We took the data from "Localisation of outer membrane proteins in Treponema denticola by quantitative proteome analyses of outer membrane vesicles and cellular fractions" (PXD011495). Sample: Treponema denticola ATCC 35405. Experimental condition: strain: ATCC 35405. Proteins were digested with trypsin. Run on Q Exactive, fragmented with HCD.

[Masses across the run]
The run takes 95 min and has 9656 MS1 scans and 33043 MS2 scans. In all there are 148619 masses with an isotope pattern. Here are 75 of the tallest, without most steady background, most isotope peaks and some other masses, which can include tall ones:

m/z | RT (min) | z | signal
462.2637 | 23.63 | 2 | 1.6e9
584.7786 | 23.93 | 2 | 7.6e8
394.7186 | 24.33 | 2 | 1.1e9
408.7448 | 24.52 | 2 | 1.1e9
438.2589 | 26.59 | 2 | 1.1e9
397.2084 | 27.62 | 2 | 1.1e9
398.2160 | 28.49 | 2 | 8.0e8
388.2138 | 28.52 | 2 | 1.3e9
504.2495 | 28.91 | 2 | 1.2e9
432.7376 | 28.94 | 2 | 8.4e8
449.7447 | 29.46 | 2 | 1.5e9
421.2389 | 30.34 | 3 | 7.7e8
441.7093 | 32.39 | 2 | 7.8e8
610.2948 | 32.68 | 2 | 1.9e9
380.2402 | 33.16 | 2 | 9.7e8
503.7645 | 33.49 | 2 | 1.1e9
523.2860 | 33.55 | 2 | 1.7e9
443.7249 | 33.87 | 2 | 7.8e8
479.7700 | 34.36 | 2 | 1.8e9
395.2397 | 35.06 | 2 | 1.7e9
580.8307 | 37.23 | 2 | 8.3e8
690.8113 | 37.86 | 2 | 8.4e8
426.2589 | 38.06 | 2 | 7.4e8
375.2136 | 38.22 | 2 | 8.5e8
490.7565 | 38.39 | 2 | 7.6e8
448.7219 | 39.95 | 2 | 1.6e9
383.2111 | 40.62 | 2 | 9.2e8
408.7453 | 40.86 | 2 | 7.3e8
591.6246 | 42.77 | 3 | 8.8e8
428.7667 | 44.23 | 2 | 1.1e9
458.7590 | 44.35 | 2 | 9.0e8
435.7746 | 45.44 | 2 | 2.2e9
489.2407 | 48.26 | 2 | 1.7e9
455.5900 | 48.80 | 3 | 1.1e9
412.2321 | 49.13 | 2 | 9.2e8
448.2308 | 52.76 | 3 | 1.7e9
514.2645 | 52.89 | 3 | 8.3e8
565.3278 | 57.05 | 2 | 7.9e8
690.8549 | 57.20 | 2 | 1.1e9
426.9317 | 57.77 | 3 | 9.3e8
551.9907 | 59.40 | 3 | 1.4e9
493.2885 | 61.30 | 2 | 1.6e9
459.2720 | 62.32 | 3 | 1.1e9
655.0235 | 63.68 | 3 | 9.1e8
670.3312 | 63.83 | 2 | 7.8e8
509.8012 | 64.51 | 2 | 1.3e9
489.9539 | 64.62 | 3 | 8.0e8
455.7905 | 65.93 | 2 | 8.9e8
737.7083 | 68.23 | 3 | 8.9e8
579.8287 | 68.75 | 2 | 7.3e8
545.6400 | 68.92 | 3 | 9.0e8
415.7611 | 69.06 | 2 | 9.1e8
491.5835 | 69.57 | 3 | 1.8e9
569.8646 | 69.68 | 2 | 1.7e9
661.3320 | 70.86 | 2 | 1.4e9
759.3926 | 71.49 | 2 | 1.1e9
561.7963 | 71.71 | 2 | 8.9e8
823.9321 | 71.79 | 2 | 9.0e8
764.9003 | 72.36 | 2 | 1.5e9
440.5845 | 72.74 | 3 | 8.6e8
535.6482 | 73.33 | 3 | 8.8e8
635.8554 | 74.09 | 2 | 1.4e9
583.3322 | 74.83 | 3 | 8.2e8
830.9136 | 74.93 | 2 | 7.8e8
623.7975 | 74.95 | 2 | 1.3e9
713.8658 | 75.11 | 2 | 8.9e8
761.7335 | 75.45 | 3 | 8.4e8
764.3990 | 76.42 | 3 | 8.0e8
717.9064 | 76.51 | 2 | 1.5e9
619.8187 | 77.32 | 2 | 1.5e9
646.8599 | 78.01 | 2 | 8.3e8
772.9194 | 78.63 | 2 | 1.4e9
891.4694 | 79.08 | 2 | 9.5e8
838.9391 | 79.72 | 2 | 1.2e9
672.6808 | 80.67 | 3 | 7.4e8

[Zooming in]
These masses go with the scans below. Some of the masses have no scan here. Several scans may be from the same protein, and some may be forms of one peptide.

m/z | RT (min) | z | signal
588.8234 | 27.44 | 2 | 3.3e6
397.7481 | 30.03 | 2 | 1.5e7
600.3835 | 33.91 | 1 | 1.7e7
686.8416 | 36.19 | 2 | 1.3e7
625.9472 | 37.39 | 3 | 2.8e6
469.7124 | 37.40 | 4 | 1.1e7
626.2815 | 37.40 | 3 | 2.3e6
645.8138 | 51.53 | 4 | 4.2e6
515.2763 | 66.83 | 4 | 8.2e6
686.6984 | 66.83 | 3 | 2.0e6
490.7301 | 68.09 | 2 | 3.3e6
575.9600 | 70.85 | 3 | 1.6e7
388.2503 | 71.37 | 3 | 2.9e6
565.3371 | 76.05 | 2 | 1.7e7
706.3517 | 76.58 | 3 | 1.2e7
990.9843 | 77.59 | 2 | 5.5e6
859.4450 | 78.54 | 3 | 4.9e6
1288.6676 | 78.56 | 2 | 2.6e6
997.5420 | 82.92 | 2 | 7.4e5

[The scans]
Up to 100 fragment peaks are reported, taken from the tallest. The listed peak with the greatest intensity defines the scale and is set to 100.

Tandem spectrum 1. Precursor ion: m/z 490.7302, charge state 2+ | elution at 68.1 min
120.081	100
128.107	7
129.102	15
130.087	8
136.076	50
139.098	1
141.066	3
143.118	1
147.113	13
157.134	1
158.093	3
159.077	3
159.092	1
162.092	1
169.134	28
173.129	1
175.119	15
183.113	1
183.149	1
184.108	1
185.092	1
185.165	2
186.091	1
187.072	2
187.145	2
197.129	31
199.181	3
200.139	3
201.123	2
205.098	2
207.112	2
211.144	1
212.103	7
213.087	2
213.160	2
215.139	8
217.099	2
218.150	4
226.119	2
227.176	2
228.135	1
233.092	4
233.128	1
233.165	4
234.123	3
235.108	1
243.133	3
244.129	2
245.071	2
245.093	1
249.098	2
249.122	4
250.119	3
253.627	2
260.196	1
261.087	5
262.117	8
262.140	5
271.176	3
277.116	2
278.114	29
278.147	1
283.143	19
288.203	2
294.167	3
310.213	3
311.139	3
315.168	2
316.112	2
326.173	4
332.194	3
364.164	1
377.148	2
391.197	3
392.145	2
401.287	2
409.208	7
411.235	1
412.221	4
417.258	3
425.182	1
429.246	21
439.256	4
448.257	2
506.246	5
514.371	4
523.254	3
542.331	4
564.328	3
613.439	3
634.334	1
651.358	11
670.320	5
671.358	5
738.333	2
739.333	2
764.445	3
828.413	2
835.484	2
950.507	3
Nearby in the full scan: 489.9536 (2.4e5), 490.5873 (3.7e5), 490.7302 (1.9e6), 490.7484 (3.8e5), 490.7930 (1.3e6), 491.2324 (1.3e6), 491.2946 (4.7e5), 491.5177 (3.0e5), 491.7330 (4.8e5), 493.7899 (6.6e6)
Identified fragments: 147.113: y1 | 262.140: y2 | 409.208: y3 | 523.254: y4 | 670.320: y5 | 311.139: b2 | 129.102: y1-H2O | 130.087: y1-NH3 | 244.129: y2-H2O | 391.197: y3-H2O | 283.143: a2 | 377.148: int NFD | 425.182: int YFN | 120.081: F immonium | 136.076: Y immonium
Rank 1: FYFNFDK
Certainty: 80%
Other contenders: none

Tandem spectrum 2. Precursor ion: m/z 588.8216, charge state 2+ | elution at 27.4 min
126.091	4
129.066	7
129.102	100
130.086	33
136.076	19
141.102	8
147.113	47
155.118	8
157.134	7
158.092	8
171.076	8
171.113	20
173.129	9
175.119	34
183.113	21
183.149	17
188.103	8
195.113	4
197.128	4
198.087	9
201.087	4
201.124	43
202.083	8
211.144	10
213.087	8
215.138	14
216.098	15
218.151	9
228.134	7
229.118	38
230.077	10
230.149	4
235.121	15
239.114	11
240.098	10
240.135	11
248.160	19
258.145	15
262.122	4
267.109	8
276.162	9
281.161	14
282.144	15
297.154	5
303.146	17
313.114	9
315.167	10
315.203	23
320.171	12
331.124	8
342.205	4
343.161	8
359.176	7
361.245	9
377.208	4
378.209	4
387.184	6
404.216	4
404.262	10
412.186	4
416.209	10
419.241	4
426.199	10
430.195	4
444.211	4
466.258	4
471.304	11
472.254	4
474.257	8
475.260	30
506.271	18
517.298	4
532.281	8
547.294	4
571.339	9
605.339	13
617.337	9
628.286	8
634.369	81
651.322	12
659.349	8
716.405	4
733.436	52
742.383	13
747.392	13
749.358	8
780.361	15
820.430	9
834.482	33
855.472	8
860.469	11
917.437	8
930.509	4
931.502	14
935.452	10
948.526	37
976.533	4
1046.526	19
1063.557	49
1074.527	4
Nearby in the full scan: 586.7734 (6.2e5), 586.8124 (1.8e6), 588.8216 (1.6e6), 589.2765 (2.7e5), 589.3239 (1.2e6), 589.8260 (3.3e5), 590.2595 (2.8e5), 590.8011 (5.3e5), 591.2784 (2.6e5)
Identified fragments: 147.113: y1 | 218.151: y2 | 315.203: y3 | 471.304: y4 | 634.369: y5 | 733.436: y6 | 834.482: y7 | 948.526: y8 | 1063.557: y9 | 532.281: y9++ | 229.118: b2 | 343.161: b3 | 444.211: b4 | 129.102: y1-H2O | 130.086: y1-NH3 | 617.337: y5-NH3 | 716.405: y6-NH3 | 930.509: y8-H2O | 931.502: y8-NH3 | 466.258: y8-NH3++ | 1046.526: y9-NH3 | 426.199: b4-H2O | 201.124: a2 | 315.167: a3 | 188.103: int NT-CO | 198.087: int NT-H2O | 202.083: int DN-CO | 216.098: int NT | 230.077: int DN | 313.114: int DNT-H2O | 320.171: int YR | 331.124: int DNT | 419.241: int VYR | 430.195: int DNTV | 136.076: Y immonium
Rank 1: IDNTVYRPAK
Certainty: 99%
Other contenders: none

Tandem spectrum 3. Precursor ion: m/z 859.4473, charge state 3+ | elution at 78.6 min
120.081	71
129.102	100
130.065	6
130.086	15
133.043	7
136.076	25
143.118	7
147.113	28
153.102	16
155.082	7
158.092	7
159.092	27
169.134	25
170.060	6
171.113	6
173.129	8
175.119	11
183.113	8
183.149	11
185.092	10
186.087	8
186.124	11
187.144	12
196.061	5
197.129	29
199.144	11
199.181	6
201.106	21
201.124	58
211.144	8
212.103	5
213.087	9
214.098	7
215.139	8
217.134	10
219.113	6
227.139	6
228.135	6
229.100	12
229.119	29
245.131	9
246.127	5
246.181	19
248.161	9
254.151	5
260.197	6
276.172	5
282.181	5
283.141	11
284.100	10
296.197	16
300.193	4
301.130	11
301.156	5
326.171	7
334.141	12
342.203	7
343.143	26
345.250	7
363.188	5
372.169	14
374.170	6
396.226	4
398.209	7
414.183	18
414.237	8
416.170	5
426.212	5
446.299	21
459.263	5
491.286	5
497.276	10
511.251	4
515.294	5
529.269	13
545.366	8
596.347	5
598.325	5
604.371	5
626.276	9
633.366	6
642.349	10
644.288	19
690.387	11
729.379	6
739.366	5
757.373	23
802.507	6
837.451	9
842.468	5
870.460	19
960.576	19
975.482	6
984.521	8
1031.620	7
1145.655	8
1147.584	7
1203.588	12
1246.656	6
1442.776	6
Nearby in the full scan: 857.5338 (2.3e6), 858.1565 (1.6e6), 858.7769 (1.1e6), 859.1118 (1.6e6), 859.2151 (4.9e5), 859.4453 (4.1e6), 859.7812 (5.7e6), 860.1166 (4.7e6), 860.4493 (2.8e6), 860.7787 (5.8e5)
Identified fragments: 147.113: y1 | 246.181: y2 | 345.250: y3 | 173.129: y3++ | 446.299: y4 | 545.366: y5 | 802.507: y8 | 960.576: y10 | 1031.620: y11 | 1145.655: y12 | 229.119: b2 | 529.269: b5 | 644.288: b6 | 757.373: b7 | 870.460: b8 | 1203.588: b11 | 129.102: y1-H2O | 130.086: y1-NH3 | 215.139: y4-NH3++ | 511.251: b5-H2O | 626.276: b6-H2O | 739.366: b7-H2O | 201.124: a2 | 729.379: a7 | 842.468: a8 | 282.181: int SLV-H2O | 300.193: int SLV | 334.141: int FAD | 342.203: int DLI | 343.143: int PMN | 414.183: int PMNA | 414.237: int LDGK | 120.081: F immonium
Rank 1: DLDGKDLIFADPMNATGGSLVTVVK
Certainty: 99%
Other contenders: none

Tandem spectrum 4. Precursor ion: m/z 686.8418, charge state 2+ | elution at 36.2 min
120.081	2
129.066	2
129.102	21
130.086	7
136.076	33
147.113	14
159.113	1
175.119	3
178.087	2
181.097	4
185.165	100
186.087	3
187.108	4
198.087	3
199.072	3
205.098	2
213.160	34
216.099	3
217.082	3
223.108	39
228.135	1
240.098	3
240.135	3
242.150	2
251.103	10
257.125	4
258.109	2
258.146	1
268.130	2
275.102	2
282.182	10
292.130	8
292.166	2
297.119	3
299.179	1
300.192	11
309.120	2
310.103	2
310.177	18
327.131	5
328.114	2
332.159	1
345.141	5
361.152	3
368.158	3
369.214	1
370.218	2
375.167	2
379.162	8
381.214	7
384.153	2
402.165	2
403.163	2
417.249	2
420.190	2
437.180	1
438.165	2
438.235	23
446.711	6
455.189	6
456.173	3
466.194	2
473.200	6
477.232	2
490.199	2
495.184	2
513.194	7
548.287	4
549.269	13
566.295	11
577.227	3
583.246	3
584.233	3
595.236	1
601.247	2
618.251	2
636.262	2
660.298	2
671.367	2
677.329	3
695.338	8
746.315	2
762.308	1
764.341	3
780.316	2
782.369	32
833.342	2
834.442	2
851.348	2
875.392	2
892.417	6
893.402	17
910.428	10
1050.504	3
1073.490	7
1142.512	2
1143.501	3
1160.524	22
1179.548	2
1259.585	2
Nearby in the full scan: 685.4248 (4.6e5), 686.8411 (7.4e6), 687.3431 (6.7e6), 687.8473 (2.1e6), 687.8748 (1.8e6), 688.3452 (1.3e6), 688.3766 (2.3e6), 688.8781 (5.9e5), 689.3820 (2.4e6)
Identified fragments: 147.113: y1 | 310.177: y2 | 381.214: y3 | 438.235: y4 | 566.295: y5 | 695.338: y6 | 782.369: y7 | 910.428: y8 | 1073.490: y9 | 1160.524: y10 | 1259.585: y11 | 213.160: b2 | 300.192: b3 | 129.102: y1-H2O | 130.086: y1-NH3 | 292.166: y2-H2O | 549.269: y5-NH3 | 677.329: y6-H2O | 892.417: y8-H2O | 893.402: y8-NH3 | 446.711: y8-H2O++ | 1142.512: y10-H2O | 1143.501: y10-NH3 | 282.182: b3-H2O | 185.165: a2 | 129.066: int GA | 159.113: int VS-CO | 186.087: int QG | 187.108: int VS | 198.087: int QS-H2O | 199.072: int SE-H2O | 216.099: int QS | 217.082: int SE | 223.108: int SY-CO | 240.098: int EQ-H2O | 251.103: int SY | 257.125: int QGA | 258.109: int EQ | 292.130: int YQ | 327.131: int QSE-H2O | 345.141: int QSE | 361.152: int SYQ-H2O | 379.162: int SYQ | 402.165: int SEQG | 420.190: int QGAY | 466.194: int SYQS | 473.200: int QSEQ | 136.076: Y immonium
Rank 1: LVSYQSEQGAYK
Certainty: 99%
Other contenders: none

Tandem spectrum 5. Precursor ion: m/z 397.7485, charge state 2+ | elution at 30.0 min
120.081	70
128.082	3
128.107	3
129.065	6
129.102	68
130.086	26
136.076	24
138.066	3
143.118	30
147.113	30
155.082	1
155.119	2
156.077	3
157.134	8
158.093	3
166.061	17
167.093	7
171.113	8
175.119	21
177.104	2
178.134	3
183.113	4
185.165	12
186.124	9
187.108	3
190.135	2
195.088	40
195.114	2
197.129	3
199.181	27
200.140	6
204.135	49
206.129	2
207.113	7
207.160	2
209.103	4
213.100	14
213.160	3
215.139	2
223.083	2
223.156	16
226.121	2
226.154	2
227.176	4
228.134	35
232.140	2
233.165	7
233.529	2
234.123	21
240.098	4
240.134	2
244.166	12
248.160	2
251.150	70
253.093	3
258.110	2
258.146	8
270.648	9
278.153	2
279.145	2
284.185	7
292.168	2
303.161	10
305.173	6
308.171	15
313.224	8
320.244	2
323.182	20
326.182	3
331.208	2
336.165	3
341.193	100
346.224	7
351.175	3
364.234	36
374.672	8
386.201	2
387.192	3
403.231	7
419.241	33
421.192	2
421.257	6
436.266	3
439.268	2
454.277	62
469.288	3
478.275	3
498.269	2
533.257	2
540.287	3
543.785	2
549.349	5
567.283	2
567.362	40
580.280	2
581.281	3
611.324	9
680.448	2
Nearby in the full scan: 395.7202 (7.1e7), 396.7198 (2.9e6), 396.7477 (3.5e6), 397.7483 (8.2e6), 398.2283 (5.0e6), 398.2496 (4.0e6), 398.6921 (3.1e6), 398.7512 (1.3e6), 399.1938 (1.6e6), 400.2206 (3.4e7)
Identified fragments: 147.113: y1 | 204.135: y2 | 341.193: y3 | 454.277: y4 | 567.362: y5 | 284.185: y5++ | 680.448: y6 | 228.134: b3 | 129.102: y1-H2O | 130.086: y1-NH3 | 186.124: y2-H2O | 187.108: y2-NH3 | 323.182: y3-H2O | 436.266: y4-H2O | 200.140: a3 | 308.171: int LHG | 364.234: int ILH | 421.257: int ILHG
Rank 1: GGLILHGK
Certainty: 95%
Other contenders: none

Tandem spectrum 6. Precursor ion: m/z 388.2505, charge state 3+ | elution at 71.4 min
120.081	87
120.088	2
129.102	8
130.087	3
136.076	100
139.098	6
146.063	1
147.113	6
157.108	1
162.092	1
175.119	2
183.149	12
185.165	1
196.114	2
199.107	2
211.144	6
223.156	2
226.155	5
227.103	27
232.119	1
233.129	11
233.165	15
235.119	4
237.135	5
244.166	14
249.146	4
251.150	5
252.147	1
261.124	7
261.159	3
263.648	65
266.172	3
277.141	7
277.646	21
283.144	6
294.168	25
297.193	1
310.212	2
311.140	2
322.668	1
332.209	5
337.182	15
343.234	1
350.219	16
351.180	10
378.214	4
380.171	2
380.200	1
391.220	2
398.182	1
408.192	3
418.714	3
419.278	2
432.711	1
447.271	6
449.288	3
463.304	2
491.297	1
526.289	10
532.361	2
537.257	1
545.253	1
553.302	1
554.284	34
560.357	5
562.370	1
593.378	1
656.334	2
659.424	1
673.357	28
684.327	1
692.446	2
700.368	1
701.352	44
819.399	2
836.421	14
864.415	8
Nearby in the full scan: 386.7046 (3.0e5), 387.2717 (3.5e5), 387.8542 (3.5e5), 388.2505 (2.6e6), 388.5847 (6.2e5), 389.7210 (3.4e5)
Identified fragments: 147.113: y1 | 244.166: y2 | 343.234: y3 | 593.378: y5 | 297.193: y5++ | 692.446: y6 | 261.159: b2 | 129.102: y1-H2O | 130.087: y1-NH3 | 226.155: y2-H2O | 233.165: a2 | 120.081: F immonium
Rank 1: FLPIVHLVPK
Certainty: 99%
Other contenders: none

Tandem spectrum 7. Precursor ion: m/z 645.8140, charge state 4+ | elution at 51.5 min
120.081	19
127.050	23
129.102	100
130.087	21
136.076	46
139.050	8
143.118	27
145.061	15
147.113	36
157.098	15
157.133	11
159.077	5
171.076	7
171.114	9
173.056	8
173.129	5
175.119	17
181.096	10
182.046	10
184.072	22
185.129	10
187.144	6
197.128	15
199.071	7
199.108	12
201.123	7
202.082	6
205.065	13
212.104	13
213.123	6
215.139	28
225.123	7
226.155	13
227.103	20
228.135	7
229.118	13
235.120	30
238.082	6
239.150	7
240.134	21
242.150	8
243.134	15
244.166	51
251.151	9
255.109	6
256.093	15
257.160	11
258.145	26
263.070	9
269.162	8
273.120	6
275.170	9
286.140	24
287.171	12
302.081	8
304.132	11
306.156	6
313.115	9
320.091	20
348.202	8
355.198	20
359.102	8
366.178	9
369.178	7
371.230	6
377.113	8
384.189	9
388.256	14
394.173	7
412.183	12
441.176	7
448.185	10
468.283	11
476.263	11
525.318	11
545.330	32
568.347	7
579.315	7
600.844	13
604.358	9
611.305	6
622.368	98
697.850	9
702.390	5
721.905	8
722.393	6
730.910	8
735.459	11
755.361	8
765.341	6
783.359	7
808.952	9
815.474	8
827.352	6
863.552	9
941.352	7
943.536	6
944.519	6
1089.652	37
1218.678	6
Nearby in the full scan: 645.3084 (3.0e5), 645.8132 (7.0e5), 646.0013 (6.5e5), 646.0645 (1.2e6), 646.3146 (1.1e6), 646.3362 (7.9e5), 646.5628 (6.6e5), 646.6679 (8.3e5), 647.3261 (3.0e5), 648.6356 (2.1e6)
Identified fragments: 147.113: y1 | 244.166: y2 | 568.347: y5 | 697.850: y12++ | 145.061: b2 | 202.082: b3 | 129.102: y1-H2O | 130.087: y1-NH3 | 226.155: y2-H2O | 127.050: b2-H2O | 184.072: b3-H2O | 136.076: Y immonium
Rank 1: GSGLEGSQGYLHPAHPM[Oxidation]YNPNLPK
Certainty: 90%
Other contenders: none
Another precursor seems to contribute: GDM[Oxidation]GVEIEPEKIPHLQK, 3+, precursor 646.00. Ions: 173.056: b2 | 275.170: y2 | 320.091: b3 | 377.113: b4 | 388.256: y3 | 525.318: y4 | 622.368: y5 | 863.552: y7

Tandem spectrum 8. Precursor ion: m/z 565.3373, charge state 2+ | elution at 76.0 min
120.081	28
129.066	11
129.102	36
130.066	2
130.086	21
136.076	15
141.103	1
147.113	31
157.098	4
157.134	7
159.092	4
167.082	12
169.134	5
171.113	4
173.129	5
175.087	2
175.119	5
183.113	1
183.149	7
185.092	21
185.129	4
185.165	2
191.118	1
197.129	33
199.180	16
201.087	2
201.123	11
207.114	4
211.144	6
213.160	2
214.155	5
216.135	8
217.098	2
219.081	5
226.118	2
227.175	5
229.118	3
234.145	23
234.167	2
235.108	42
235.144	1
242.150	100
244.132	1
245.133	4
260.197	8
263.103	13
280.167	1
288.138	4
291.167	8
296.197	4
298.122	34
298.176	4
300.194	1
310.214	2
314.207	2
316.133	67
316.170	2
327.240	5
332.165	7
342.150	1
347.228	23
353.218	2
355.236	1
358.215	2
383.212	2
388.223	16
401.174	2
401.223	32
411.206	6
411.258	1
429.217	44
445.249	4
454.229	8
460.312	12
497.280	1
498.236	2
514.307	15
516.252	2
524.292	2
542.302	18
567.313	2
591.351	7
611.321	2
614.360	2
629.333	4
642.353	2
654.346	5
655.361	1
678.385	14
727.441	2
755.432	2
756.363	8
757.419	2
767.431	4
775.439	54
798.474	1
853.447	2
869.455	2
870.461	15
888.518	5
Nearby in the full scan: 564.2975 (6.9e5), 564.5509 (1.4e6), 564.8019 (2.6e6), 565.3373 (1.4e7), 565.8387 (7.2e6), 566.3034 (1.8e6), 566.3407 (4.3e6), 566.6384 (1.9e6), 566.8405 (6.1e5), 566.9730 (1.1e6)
Identified fragments: 147.113: y1 | 234.145: y2 | 347.228: y3 | 460.312: y4 | 591.351: y5 | 678.385: y6 | 775.439: y7 | 388.223: y7++ | 888.518: y8 | 129.066: b2 | 242.150: b3 | 355.236: b4 | 129.102: y1-H2O | 130.086: y1-NH3 | 216.135: y2-H2O | 214.155: a3 | 327.240: a4 | 280.167: int LPS-H2O | 296.197: int ILS-H2O | 298.122: int PSM-H2O | 298.176: int LPS | 314.207: int ILS | 316.133: int PSM | 332.165: int SMI | 358.215: int MIL | 411.258: int LLPS | 429.217: int LPSM | 445.249: int SMIL | 542.302: int PSMIL | 629.333: int PSMILS
Rank 1: GALLPSMILSK
Certainty: 99%
Other contenders: none
Another precursor seems to contribute: DFVLSLYGSK, 2+, precursor 564.80. Ions: 263.103: b2 | 291.167: y3 | 454.229: y4 | 567.313: y5 | 654.346: y6 | 767.431: y7

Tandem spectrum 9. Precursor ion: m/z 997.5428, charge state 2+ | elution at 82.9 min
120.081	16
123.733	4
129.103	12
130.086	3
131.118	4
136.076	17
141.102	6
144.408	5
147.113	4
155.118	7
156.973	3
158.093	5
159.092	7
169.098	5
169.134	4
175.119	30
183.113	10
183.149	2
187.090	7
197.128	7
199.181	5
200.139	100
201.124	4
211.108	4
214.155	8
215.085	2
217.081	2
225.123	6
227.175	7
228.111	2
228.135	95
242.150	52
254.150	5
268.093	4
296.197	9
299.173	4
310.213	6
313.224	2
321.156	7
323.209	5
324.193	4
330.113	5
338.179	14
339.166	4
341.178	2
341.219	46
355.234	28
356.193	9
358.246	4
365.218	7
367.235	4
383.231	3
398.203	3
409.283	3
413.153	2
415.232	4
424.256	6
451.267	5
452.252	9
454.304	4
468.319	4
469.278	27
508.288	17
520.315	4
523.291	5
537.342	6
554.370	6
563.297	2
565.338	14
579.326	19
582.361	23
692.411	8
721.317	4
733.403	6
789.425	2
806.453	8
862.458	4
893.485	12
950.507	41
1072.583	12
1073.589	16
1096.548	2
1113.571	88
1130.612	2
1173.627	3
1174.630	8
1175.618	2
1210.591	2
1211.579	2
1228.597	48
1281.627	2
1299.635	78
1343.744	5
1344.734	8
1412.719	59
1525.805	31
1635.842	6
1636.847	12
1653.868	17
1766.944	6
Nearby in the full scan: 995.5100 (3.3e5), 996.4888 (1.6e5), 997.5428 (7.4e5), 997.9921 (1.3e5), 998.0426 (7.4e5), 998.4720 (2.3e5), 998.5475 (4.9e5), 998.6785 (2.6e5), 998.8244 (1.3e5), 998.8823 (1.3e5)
Identified fragments: 175.119: y1 | 338.179: y2 | 451.267: y3 | 508.288: y4 | 579.326: y5 | 692.411: y6 | 806.453: y7 | 893.485: y8 | 950.507: y9 | 1113.571: y10 | 1228.597: y11 | 1299.635: y12 | 1412.719: y13 | 1525.805: y14 | 1653.868: y15 | 1766.944: y16 | 228.135: b2 | 341.219: b3 | 469.278: b4 | 582.361: b5 | 158.093: y1-NH3 | 321.156: y2-NH3 | 789.425: y7-NH3 | 1096.548: y10-NH3 | 1210.591: y11-H2O | 1211.579: y11-NH3 | 1281.627: y12-H2O | 1635.842: y15-H2O | 1636.847: y15-NH3 | 211.108: b2-NH3 | 323.209: b3-H2O | 324.193: b3-NH3 | 452.252: b4-NH3 | 565.338: b5-NH3 | 200.139: a2 | 313.224: a3 | 554.370: a5 | 199.181: int II-CO | 214.155: int IQ-CO | 227.175: int II | 242.150: int IQ | 299.173: int NIA | 355.234: int IIQ | 356.193: int NIAG | 468.319: int IIQL | 136.076: Y immonium
Rank 1: NIIQLLADYGSNIAGLYR
Certainty: 99%
Other contenders: none

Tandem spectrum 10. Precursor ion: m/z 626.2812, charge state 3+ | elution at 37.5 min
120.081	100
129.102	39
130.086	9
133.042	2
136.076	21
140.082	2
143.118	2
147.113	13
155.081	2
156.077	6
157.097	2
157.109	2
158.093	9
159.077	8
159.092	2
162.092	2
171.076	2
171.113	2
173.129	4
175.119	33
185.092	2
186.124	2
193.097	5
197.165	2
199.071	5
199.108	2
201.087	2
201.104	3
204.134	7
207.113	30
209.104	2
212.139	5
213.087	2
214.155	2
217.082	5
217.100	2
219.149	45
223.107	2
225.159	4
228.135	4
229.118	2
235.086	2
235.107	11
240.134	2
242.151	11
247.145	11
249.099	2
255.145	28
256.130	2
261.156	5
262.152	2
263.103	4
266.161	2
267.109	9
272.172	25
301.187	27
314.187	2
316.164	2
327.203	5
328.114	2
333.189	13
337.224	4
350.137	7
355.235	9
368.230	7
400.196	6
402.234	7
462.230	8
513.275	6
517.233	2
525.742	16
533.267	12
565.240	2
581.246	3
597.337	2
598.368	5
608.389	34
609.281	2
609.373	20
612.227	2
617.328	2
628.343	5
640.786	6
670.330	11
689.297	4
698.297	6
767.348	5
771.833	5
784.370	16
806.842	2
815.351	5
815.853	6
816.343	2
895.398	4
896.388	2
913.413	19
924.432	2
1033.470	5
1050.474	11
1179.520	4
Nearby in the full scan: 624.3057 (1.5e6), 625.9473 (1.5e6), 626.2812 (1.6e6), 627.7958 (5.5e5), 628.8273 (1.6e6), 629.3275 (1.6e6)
Identified fragments: 175.119: y1 | 262.152: y2 | 333.189: y3 | 462.230: y4 | 533.267: y5 | 670.330: y6 | 784.370: y7 | 913.413: y8 | 1050.474: y9 | 525.742: y9++ | 1179.520: y10 | 640.786: y11++ | 698.297: y12++ | 771.833: y13++ | 815.351: y14++ | 247.145: b2 | 157.109: y1-H2O | 158.093: y1-NH3 | 223.107: y4-NH3++ | 767.348: y7-NH3 | 895.398: y8-H2O | 896.388: y8-NH3 | 517.233: y9-NH3++ | 689.297: y12-H2O++ | 806.842: y14-NH3++ | 316.164: b3-H2O | 219.149: a2 | 159.077: int AS | 199.071: int DT-H2O | 201.087: int AE | 207.113: int FS-CO | 209.104: int HA | 217.082: int DT | 217.100: int FS-H2O | 235.107: int FS | 249.099: int EH-H2O | 263.103: int FD | 267.109: int EH | 350.137: int SFD | 120.081: F immonium | 815.853: y14++ isotope
Rank 1: VFSFDTEHENHAEASR picked at isotope +1
Certainty: 99%
Other contenders: none

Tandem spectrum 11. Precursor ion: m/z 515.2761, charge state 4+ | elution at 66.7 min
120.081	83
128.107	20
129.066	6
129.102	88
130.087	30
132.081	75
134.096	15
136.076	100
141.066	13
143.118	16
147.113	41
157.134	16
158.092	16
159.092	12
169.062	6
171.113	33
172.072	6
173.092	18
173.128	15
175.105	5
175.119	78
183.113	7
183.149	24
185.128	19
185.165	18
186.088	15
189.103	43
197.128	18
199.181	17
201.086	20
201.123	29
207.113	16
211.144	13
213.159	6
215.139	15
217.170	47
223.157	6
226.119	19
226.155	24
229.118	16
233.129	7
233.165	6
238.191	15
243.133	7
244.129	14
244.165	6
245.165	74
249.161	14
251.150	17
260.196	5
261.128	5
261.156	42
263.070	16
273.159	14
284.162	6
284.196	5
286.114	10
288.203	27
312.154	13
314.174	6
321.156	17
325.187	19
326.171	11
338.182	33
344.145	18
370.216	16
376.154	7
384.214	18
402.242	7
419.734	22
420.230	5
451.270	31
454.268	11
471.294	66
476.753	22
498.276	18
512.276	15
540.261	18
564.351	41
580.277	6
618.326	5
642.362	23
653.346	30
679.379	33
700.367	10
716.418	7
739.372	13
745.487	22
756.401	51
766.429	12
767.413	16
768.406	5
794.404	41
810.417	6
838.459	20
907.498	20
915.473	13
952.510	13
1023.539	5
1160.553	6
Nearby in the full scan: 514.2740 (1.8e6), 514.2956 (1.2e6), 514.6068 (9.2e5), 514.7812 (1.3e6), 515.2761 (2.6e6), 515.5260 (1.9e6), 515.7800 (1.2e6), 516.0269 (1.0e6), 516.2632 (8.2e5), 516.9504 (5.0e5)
Identified fragments: 175.119: y1 | 338.182: y2 | 451.270: y3 | 564.351: y4 | 679.379: y5 | 794.404: y6 | 907.498: y7 | 226.155: b2 | 183.113: b5+++ | 767.413: b7 | 384.214: b7++ | 838.459: b8 | 419.734: b8++ | 952.510: b9 | 476.753: b9++ | 1023.539: b10 | 512.276: b10++ | 158.092: y1-NH3 | 321.156: y2-NH3 | 344.145: int LDD | 136.076: Y immonium
Rank 1: KPHLAGYANAQLDDLLYR
Certainty: 99%
Other contenders: none
Another precursor seems to contribute: M[Oxidation]DILAYMR, 2+, precursor 514.75. Ions: 263.070: b2 | 376.154: b3 | 540.261: y4 | 653.346: y5 | 766.429: y6

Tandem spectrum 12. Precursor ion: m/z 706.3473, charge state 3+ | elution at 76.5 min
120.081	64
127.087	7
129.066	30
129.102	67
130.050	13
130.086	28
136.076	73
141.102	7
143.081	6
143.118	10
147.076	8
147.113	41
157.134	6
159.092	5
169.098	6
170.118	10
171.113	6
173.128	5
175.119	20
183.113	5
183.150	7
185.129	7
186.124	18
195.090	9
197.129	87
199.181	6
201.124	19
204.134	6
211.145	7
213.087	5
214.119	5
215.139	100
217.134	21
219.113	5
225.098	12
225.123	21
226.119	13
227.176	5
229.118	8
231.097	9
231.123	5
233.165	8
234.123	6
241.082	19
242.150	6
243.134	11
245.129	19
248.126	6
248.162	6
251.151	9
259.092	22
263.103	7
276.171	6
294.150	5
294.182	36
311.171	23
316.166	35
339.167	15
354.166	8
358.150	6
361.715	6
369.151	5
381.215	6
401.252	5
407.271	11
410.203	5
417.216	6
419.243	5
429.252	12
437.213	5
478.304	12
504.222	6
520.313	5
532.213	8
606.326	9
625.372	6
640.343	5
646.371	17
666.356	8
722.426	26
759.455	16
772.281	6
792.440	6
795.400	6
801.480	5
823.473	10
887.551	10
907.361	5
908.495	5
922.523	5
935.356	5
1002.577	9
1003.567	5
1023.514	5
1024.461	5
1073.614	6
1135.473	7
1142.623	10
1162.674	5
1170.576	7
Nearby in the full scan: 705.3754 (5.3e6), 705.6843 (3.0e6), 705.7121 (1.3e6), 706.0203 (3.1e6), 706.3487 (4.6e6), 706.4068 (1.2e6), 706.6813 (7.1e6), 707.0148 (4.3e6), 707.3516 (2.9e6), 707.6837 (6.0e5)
Identified fragments: 147.113: y1 | 294.182: y2 | 407.271: y3 | 204.134: y3++ | 478.304: y4 | 625.372: y5 | 722.426: y6 | 361.715: y6++ | 823.473: y7 | 1142.623: y10 | 640.343: y11++ | 243.134: b2 | 129.102: y1-H2O | 130.086: y1-NH3 | 276.171: y2-H2O | 225.123: b2-H2O | 354.166: b3-H2O | 215.139: a2 | 316.166: int PFA | 358.150: int HGY | 369.151: int SSHG | 417.216: int TPFA | 429.252: int PFAL | 120.081: F immonium | 136.076: Y immonium
Rank 1: EIEEYSSHGYVTPFALFK
Certainty: 99%
Other contenders: none

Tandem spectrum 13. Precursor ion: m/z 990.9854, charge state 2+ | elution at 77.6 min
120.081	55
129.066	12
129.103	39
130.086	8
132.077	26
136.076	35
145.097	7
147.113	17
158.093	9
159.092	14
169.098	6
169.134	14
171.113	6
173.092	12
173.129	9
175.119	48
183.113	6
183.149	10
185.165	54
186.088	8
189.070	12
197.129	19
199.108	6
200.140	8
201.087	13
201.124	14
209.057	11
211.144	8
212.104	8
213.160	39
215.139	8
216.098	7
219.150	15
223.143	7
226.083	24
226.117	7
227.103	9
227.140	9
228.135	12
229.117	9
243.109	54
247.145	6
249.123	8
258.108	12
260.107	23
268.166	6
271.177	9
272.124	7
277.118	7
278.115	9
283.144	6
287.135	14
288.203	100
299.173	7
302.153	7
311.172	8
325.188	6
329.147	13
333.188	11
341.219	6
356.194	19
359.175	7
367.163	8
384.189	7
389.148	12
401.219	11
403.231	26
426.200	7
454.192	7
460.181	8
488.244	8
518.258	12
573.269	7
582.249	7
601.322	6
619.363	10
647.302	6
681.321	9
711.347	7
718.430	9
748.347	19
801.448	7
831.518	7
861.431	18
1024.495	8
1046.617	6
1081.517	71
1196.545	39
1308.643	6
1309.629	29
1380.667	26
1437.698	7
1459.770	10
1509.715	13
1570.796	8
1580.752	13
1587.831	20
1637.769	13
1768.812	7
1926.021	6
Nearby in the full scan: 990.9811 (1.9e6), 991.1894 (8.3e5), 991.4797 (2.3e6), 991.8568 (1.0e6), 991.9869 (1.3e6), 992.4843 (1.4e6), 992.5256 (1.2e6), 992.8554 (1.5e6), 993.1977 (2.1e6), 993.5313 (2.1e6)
Identified fragments: 175.119: y1 | 288.203: y2 | 403.231: y3 | 518.258: y4 | 647.302: y5 | 748.347: y6 | 861.431: y7 | 1024.495: y8 | 1081.517: y9 | 1196.545: y10 | 1309.629: y11 | 1380.667: y12 | 1509.715: y13 | 1580.752: y14 | 1637.769: y15 | 1768.812: y16 | 213.160: b2 | 401.219: b4 | 158.093: y1-NH3 | 271.177: y2-NH3 | 185.165: a2 | 129.066: int GA | 173.092: int AE-CO | 189.070: int MG | 197.129: int LT-H2O | 201.087: int AE | 201.124: int LD-CO | 215.139: int LT | 229.117: int LD | 258.108: int GAE | 260.107: int MGA | 272.124: int AEA | 302.153: int IMG | 329.147: int GAEA | 389.148: int MGAE | 136.076: Y immonium
Rank 1: VIMGAEALDGYLTEDDLR
Certainty: 99%
Other contenders: none

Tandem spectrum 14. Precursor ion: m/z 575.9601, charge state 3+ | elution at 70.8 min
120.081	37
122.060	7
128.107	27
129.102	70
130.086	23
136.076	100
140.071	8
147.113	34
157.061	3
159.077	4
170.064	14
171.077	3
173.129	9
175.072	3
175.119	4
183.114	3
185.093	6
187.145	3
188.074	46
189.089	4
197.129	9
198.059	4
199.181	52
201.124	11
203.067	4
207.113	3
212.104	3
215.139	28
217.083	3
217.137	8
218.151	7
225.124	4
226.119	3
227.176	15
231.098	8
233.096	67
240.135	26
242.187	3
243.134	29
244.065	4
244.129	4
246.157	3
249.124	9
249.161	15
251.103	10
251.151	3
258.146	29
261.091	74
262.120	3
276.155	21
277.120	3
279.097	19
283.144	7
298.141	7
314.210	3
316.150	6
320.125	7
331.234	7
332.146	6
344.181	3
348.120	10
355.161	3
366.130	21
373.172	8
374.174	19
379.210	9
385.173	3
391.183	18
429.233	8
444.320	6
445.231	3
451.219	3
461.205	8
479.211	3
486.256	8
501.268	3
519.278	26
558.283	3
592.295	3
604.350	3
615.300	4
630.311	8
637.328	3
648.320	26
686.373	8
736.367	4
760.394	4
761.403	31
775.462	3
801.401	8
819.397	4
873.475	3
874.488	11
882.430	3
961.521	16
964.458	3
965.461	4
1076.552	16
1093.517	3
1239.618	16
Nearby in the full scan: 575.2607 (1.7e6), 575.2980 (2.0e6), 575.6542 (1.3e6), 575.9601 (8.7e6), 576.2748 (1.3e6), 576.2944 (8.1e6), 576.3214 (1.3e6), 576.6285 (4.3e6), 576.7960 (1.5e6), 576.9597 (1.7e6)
Identified fragments: 147.113: y1 | 276.155: y2 | 391.183: y3 | 519.278: y4 | 648.320: y5 | 761.403: y6 | 874.488: y7 | 961.521: y8 | 1076.552: y9 | 1239.618: y10 | 261.091: b2 | 374.174: b3 | 965.461: b8 | 129.102: y1-H2O | 130.086: y1-NH3 | 258.146: y2-H2O | 373.172: y3-H2O | 501.268: y4-H2O | 630.311: y5-H2O | 316.150: y5-NH3++ | 429.233: y7-NH3++ | 233.096: a2 | 173.129: int SL-CO | 175.072: int DS-CO | 183.114: int SL-H2O | 199.181: int LI-CO | 201.124: int SL | 203.067: int DS | 215.139: int EL-CO | 225.124: int EL-H2O | 227.176: int LI | 243.134: int EL | 244.129: int KD | 251.103: int YD-CO | 279.097: int YD | 314.210: int SLL | 348.120: int YDS-H2O | 366.130: int YDS | 479.211: int IYDS | 486.256: int LEKD | 136.076: Y immonium
Rank 1: MELIYDSLLEKDEK
Certainty: 99%
Other contenders: none

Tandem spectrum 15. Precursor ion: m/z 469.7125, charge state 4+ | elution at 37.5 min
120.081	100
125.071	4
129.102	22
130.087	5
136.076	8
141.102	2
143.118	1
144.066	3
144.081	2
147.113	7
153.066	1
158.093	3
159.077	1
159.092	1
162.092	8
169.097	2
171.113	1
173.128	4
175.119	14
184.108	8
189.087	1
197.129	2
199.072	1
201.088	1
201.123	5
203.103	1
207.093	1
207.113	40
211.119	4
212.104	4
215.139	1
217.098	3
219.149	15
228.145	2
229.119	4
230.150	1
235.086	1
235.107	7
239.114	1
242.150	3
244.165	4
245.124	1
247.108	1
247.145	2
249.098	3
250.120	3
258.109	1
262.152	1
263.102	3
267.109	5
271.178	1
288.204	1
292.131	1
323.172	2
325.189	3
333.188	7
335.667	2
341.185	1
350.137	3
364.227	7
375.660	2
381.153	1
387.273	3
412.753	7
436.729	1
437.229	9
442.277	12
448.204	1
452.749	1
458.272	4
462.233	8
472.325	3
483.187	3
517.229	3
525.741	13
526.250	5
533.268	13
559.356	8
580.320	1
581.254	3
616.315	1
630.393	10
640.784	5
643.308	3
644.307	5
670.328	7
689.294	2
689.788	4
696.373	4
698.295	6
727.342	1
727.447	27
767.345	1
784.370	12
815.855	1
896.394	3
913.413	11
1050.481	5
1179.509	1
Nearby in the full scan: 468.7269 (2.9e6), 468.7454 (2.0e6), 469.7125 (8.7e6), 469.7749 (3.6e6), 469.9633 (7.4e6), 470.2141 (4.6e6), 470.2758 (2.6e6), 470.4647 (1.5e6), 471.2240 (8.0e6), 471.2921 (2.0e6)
Identified fragments: 175.119: y1 | 262.152: y2 | 333.188: y3 | 462.233: y4 | 533.268: y5 | 670.328: y6 | 335.667: y6++ | 784.370: y7 | 913.413: y8 | 1050.481: y9 | 525.741: y9++ | 1179.509: y10 | 640.784: y11++ | 698.295: y12++ | 247.145: b2 | 158.093: y1-NH3 | 245.124: y2-NH3 | 767.345: y7-NH3 | 896.394: y8-NH3 | 448.204: y8-H2O++ | 517.229: y9-NH3++ | 581.254: y10-H2O++ | 689.294: y12-H2O++ | 689.788: y12-NH3++ | 219.149: a2 | 159.077: int AS | 201.088: int AE | 207.113: int FS-CO | 217.098: int FS-H2O | 235.107: int FS | 239.114: int EH-CO | 249.098: int EH-H2O | 263.102: int FD | 267.109: int EH | 350.137: int SFD | 381.153: int HEN | 483.187: int DTEH | 120.081: F immonium
Rank 1: VFSFDTEHENHAEASR
Certainty: 99%
Other contenders: none

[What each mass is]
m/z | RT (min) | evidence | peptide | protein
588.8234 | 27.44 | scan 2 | IDNTVYRPAK | Peptide ABC transporter, periplasmic peptide-binding protein, putative (Q73JE6)
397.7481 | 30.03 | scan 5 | GGLILHGK | Peptide ABC transporter, periplasmic peptide-binding protein, putative (Q73JE6)
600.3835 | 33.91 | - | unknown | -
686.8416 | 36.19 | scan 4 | LVSYQSEQGAYK | Peptide ABC transporter, periplasmic peptide-binding protein, putative (Q73JE6)
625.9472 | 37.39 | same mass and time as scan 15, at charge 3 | VFSFDTEHENHAEASR | Phosphoribosyl transferase domain protein (Q73M97)
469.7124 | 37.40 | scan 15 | VFSFDTEHENHAEASR | Phosphoribosyl transferase domain protein (Q73M97)
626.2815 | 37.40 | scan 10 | VFSFDTEHENHAEASR picked at isotope +1 | Phosphoribosyl transferase domain protein (Q73M97)
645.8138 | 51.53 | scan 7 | GSGLEGSQGYLHPAHPM[Oxidation]YNPNLPK | Peptide ABC transporter, periplasmic peptide-binding protein, putative (Q73JE6)
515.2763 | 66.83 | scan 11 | KPHLAGYANAQLDDLLYR | Peptide ABC transporter, periplasmic peptide-binding protein, putative (Q73JE6)
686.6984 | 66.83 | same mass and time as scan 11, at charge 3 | KPHLAGYANAQLDDLLYR | Peptide ABC transporter, periplasmic peptide-binding protein, putative (Q73JE6)
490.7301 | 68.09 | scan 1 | FYFNFDK (uncertain) | Peptide ABC transporter, periplasmic peptide-binding protein, putative (Q73JE6), if the peptide is right
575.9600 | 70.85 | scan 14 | MELIYDSLLEKDEK | Peptide ABC transporter, periplasmic peptide-binding protein, putative (Q73JE6)
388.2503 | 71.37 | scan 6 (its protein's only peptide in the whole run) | FLPIVHLVPK | cbiG (rests on one peptide)
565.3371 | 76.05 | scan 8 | GALLPSMILSK | Phosphoribosyl transferase domain protein (Q73M97)
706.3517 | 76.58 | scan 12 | EIEEYSSHGYVTPFALFK | Phosphoribosyl transferase domain protein (Q73M97)
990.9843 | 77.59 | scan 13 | VIMGAEALDGYLTEDDLR | Phosphoribosyl transferase domain protein (Q73M97)
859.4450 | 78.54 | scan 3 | DLDGKDLIFADPMNATGGSLVTVVK | Phosphoribosyl transferase domain protein (Q73M97)
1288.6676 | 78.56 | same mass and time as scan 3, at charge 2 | DLDGKDLIFADPMNATGGSLVTVVK | Phosphoribosyl transferase domain protein (Q73M97)
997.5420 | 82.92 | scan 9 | NIIQLLADYGSNIAGLYR | Phosphoribosyl transferase domain protein (Q73M97)

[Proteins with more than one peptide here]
- Scans 2, 4, 5, 7, 11 and 14: 6 peptides of Peptide ABC transporter, periplasmic peptide-binding protein, putative (TDE_2629, Q73JE6). These scans cover residues 68-81, 136-143, 205-216, 317-340, 433-450 and 484-493 of its 517 residues. Scan 1 may belong here too.
- Scans 3, 8, 9, 10, 12, 13 and 15: 6 peptides of Phosphoribosyl transferase domain protein (TDE_1612, Q73M97). These scans cover residues 4-21, 78-93, 171-199, 226-250 and 323-340 of its 353 residues.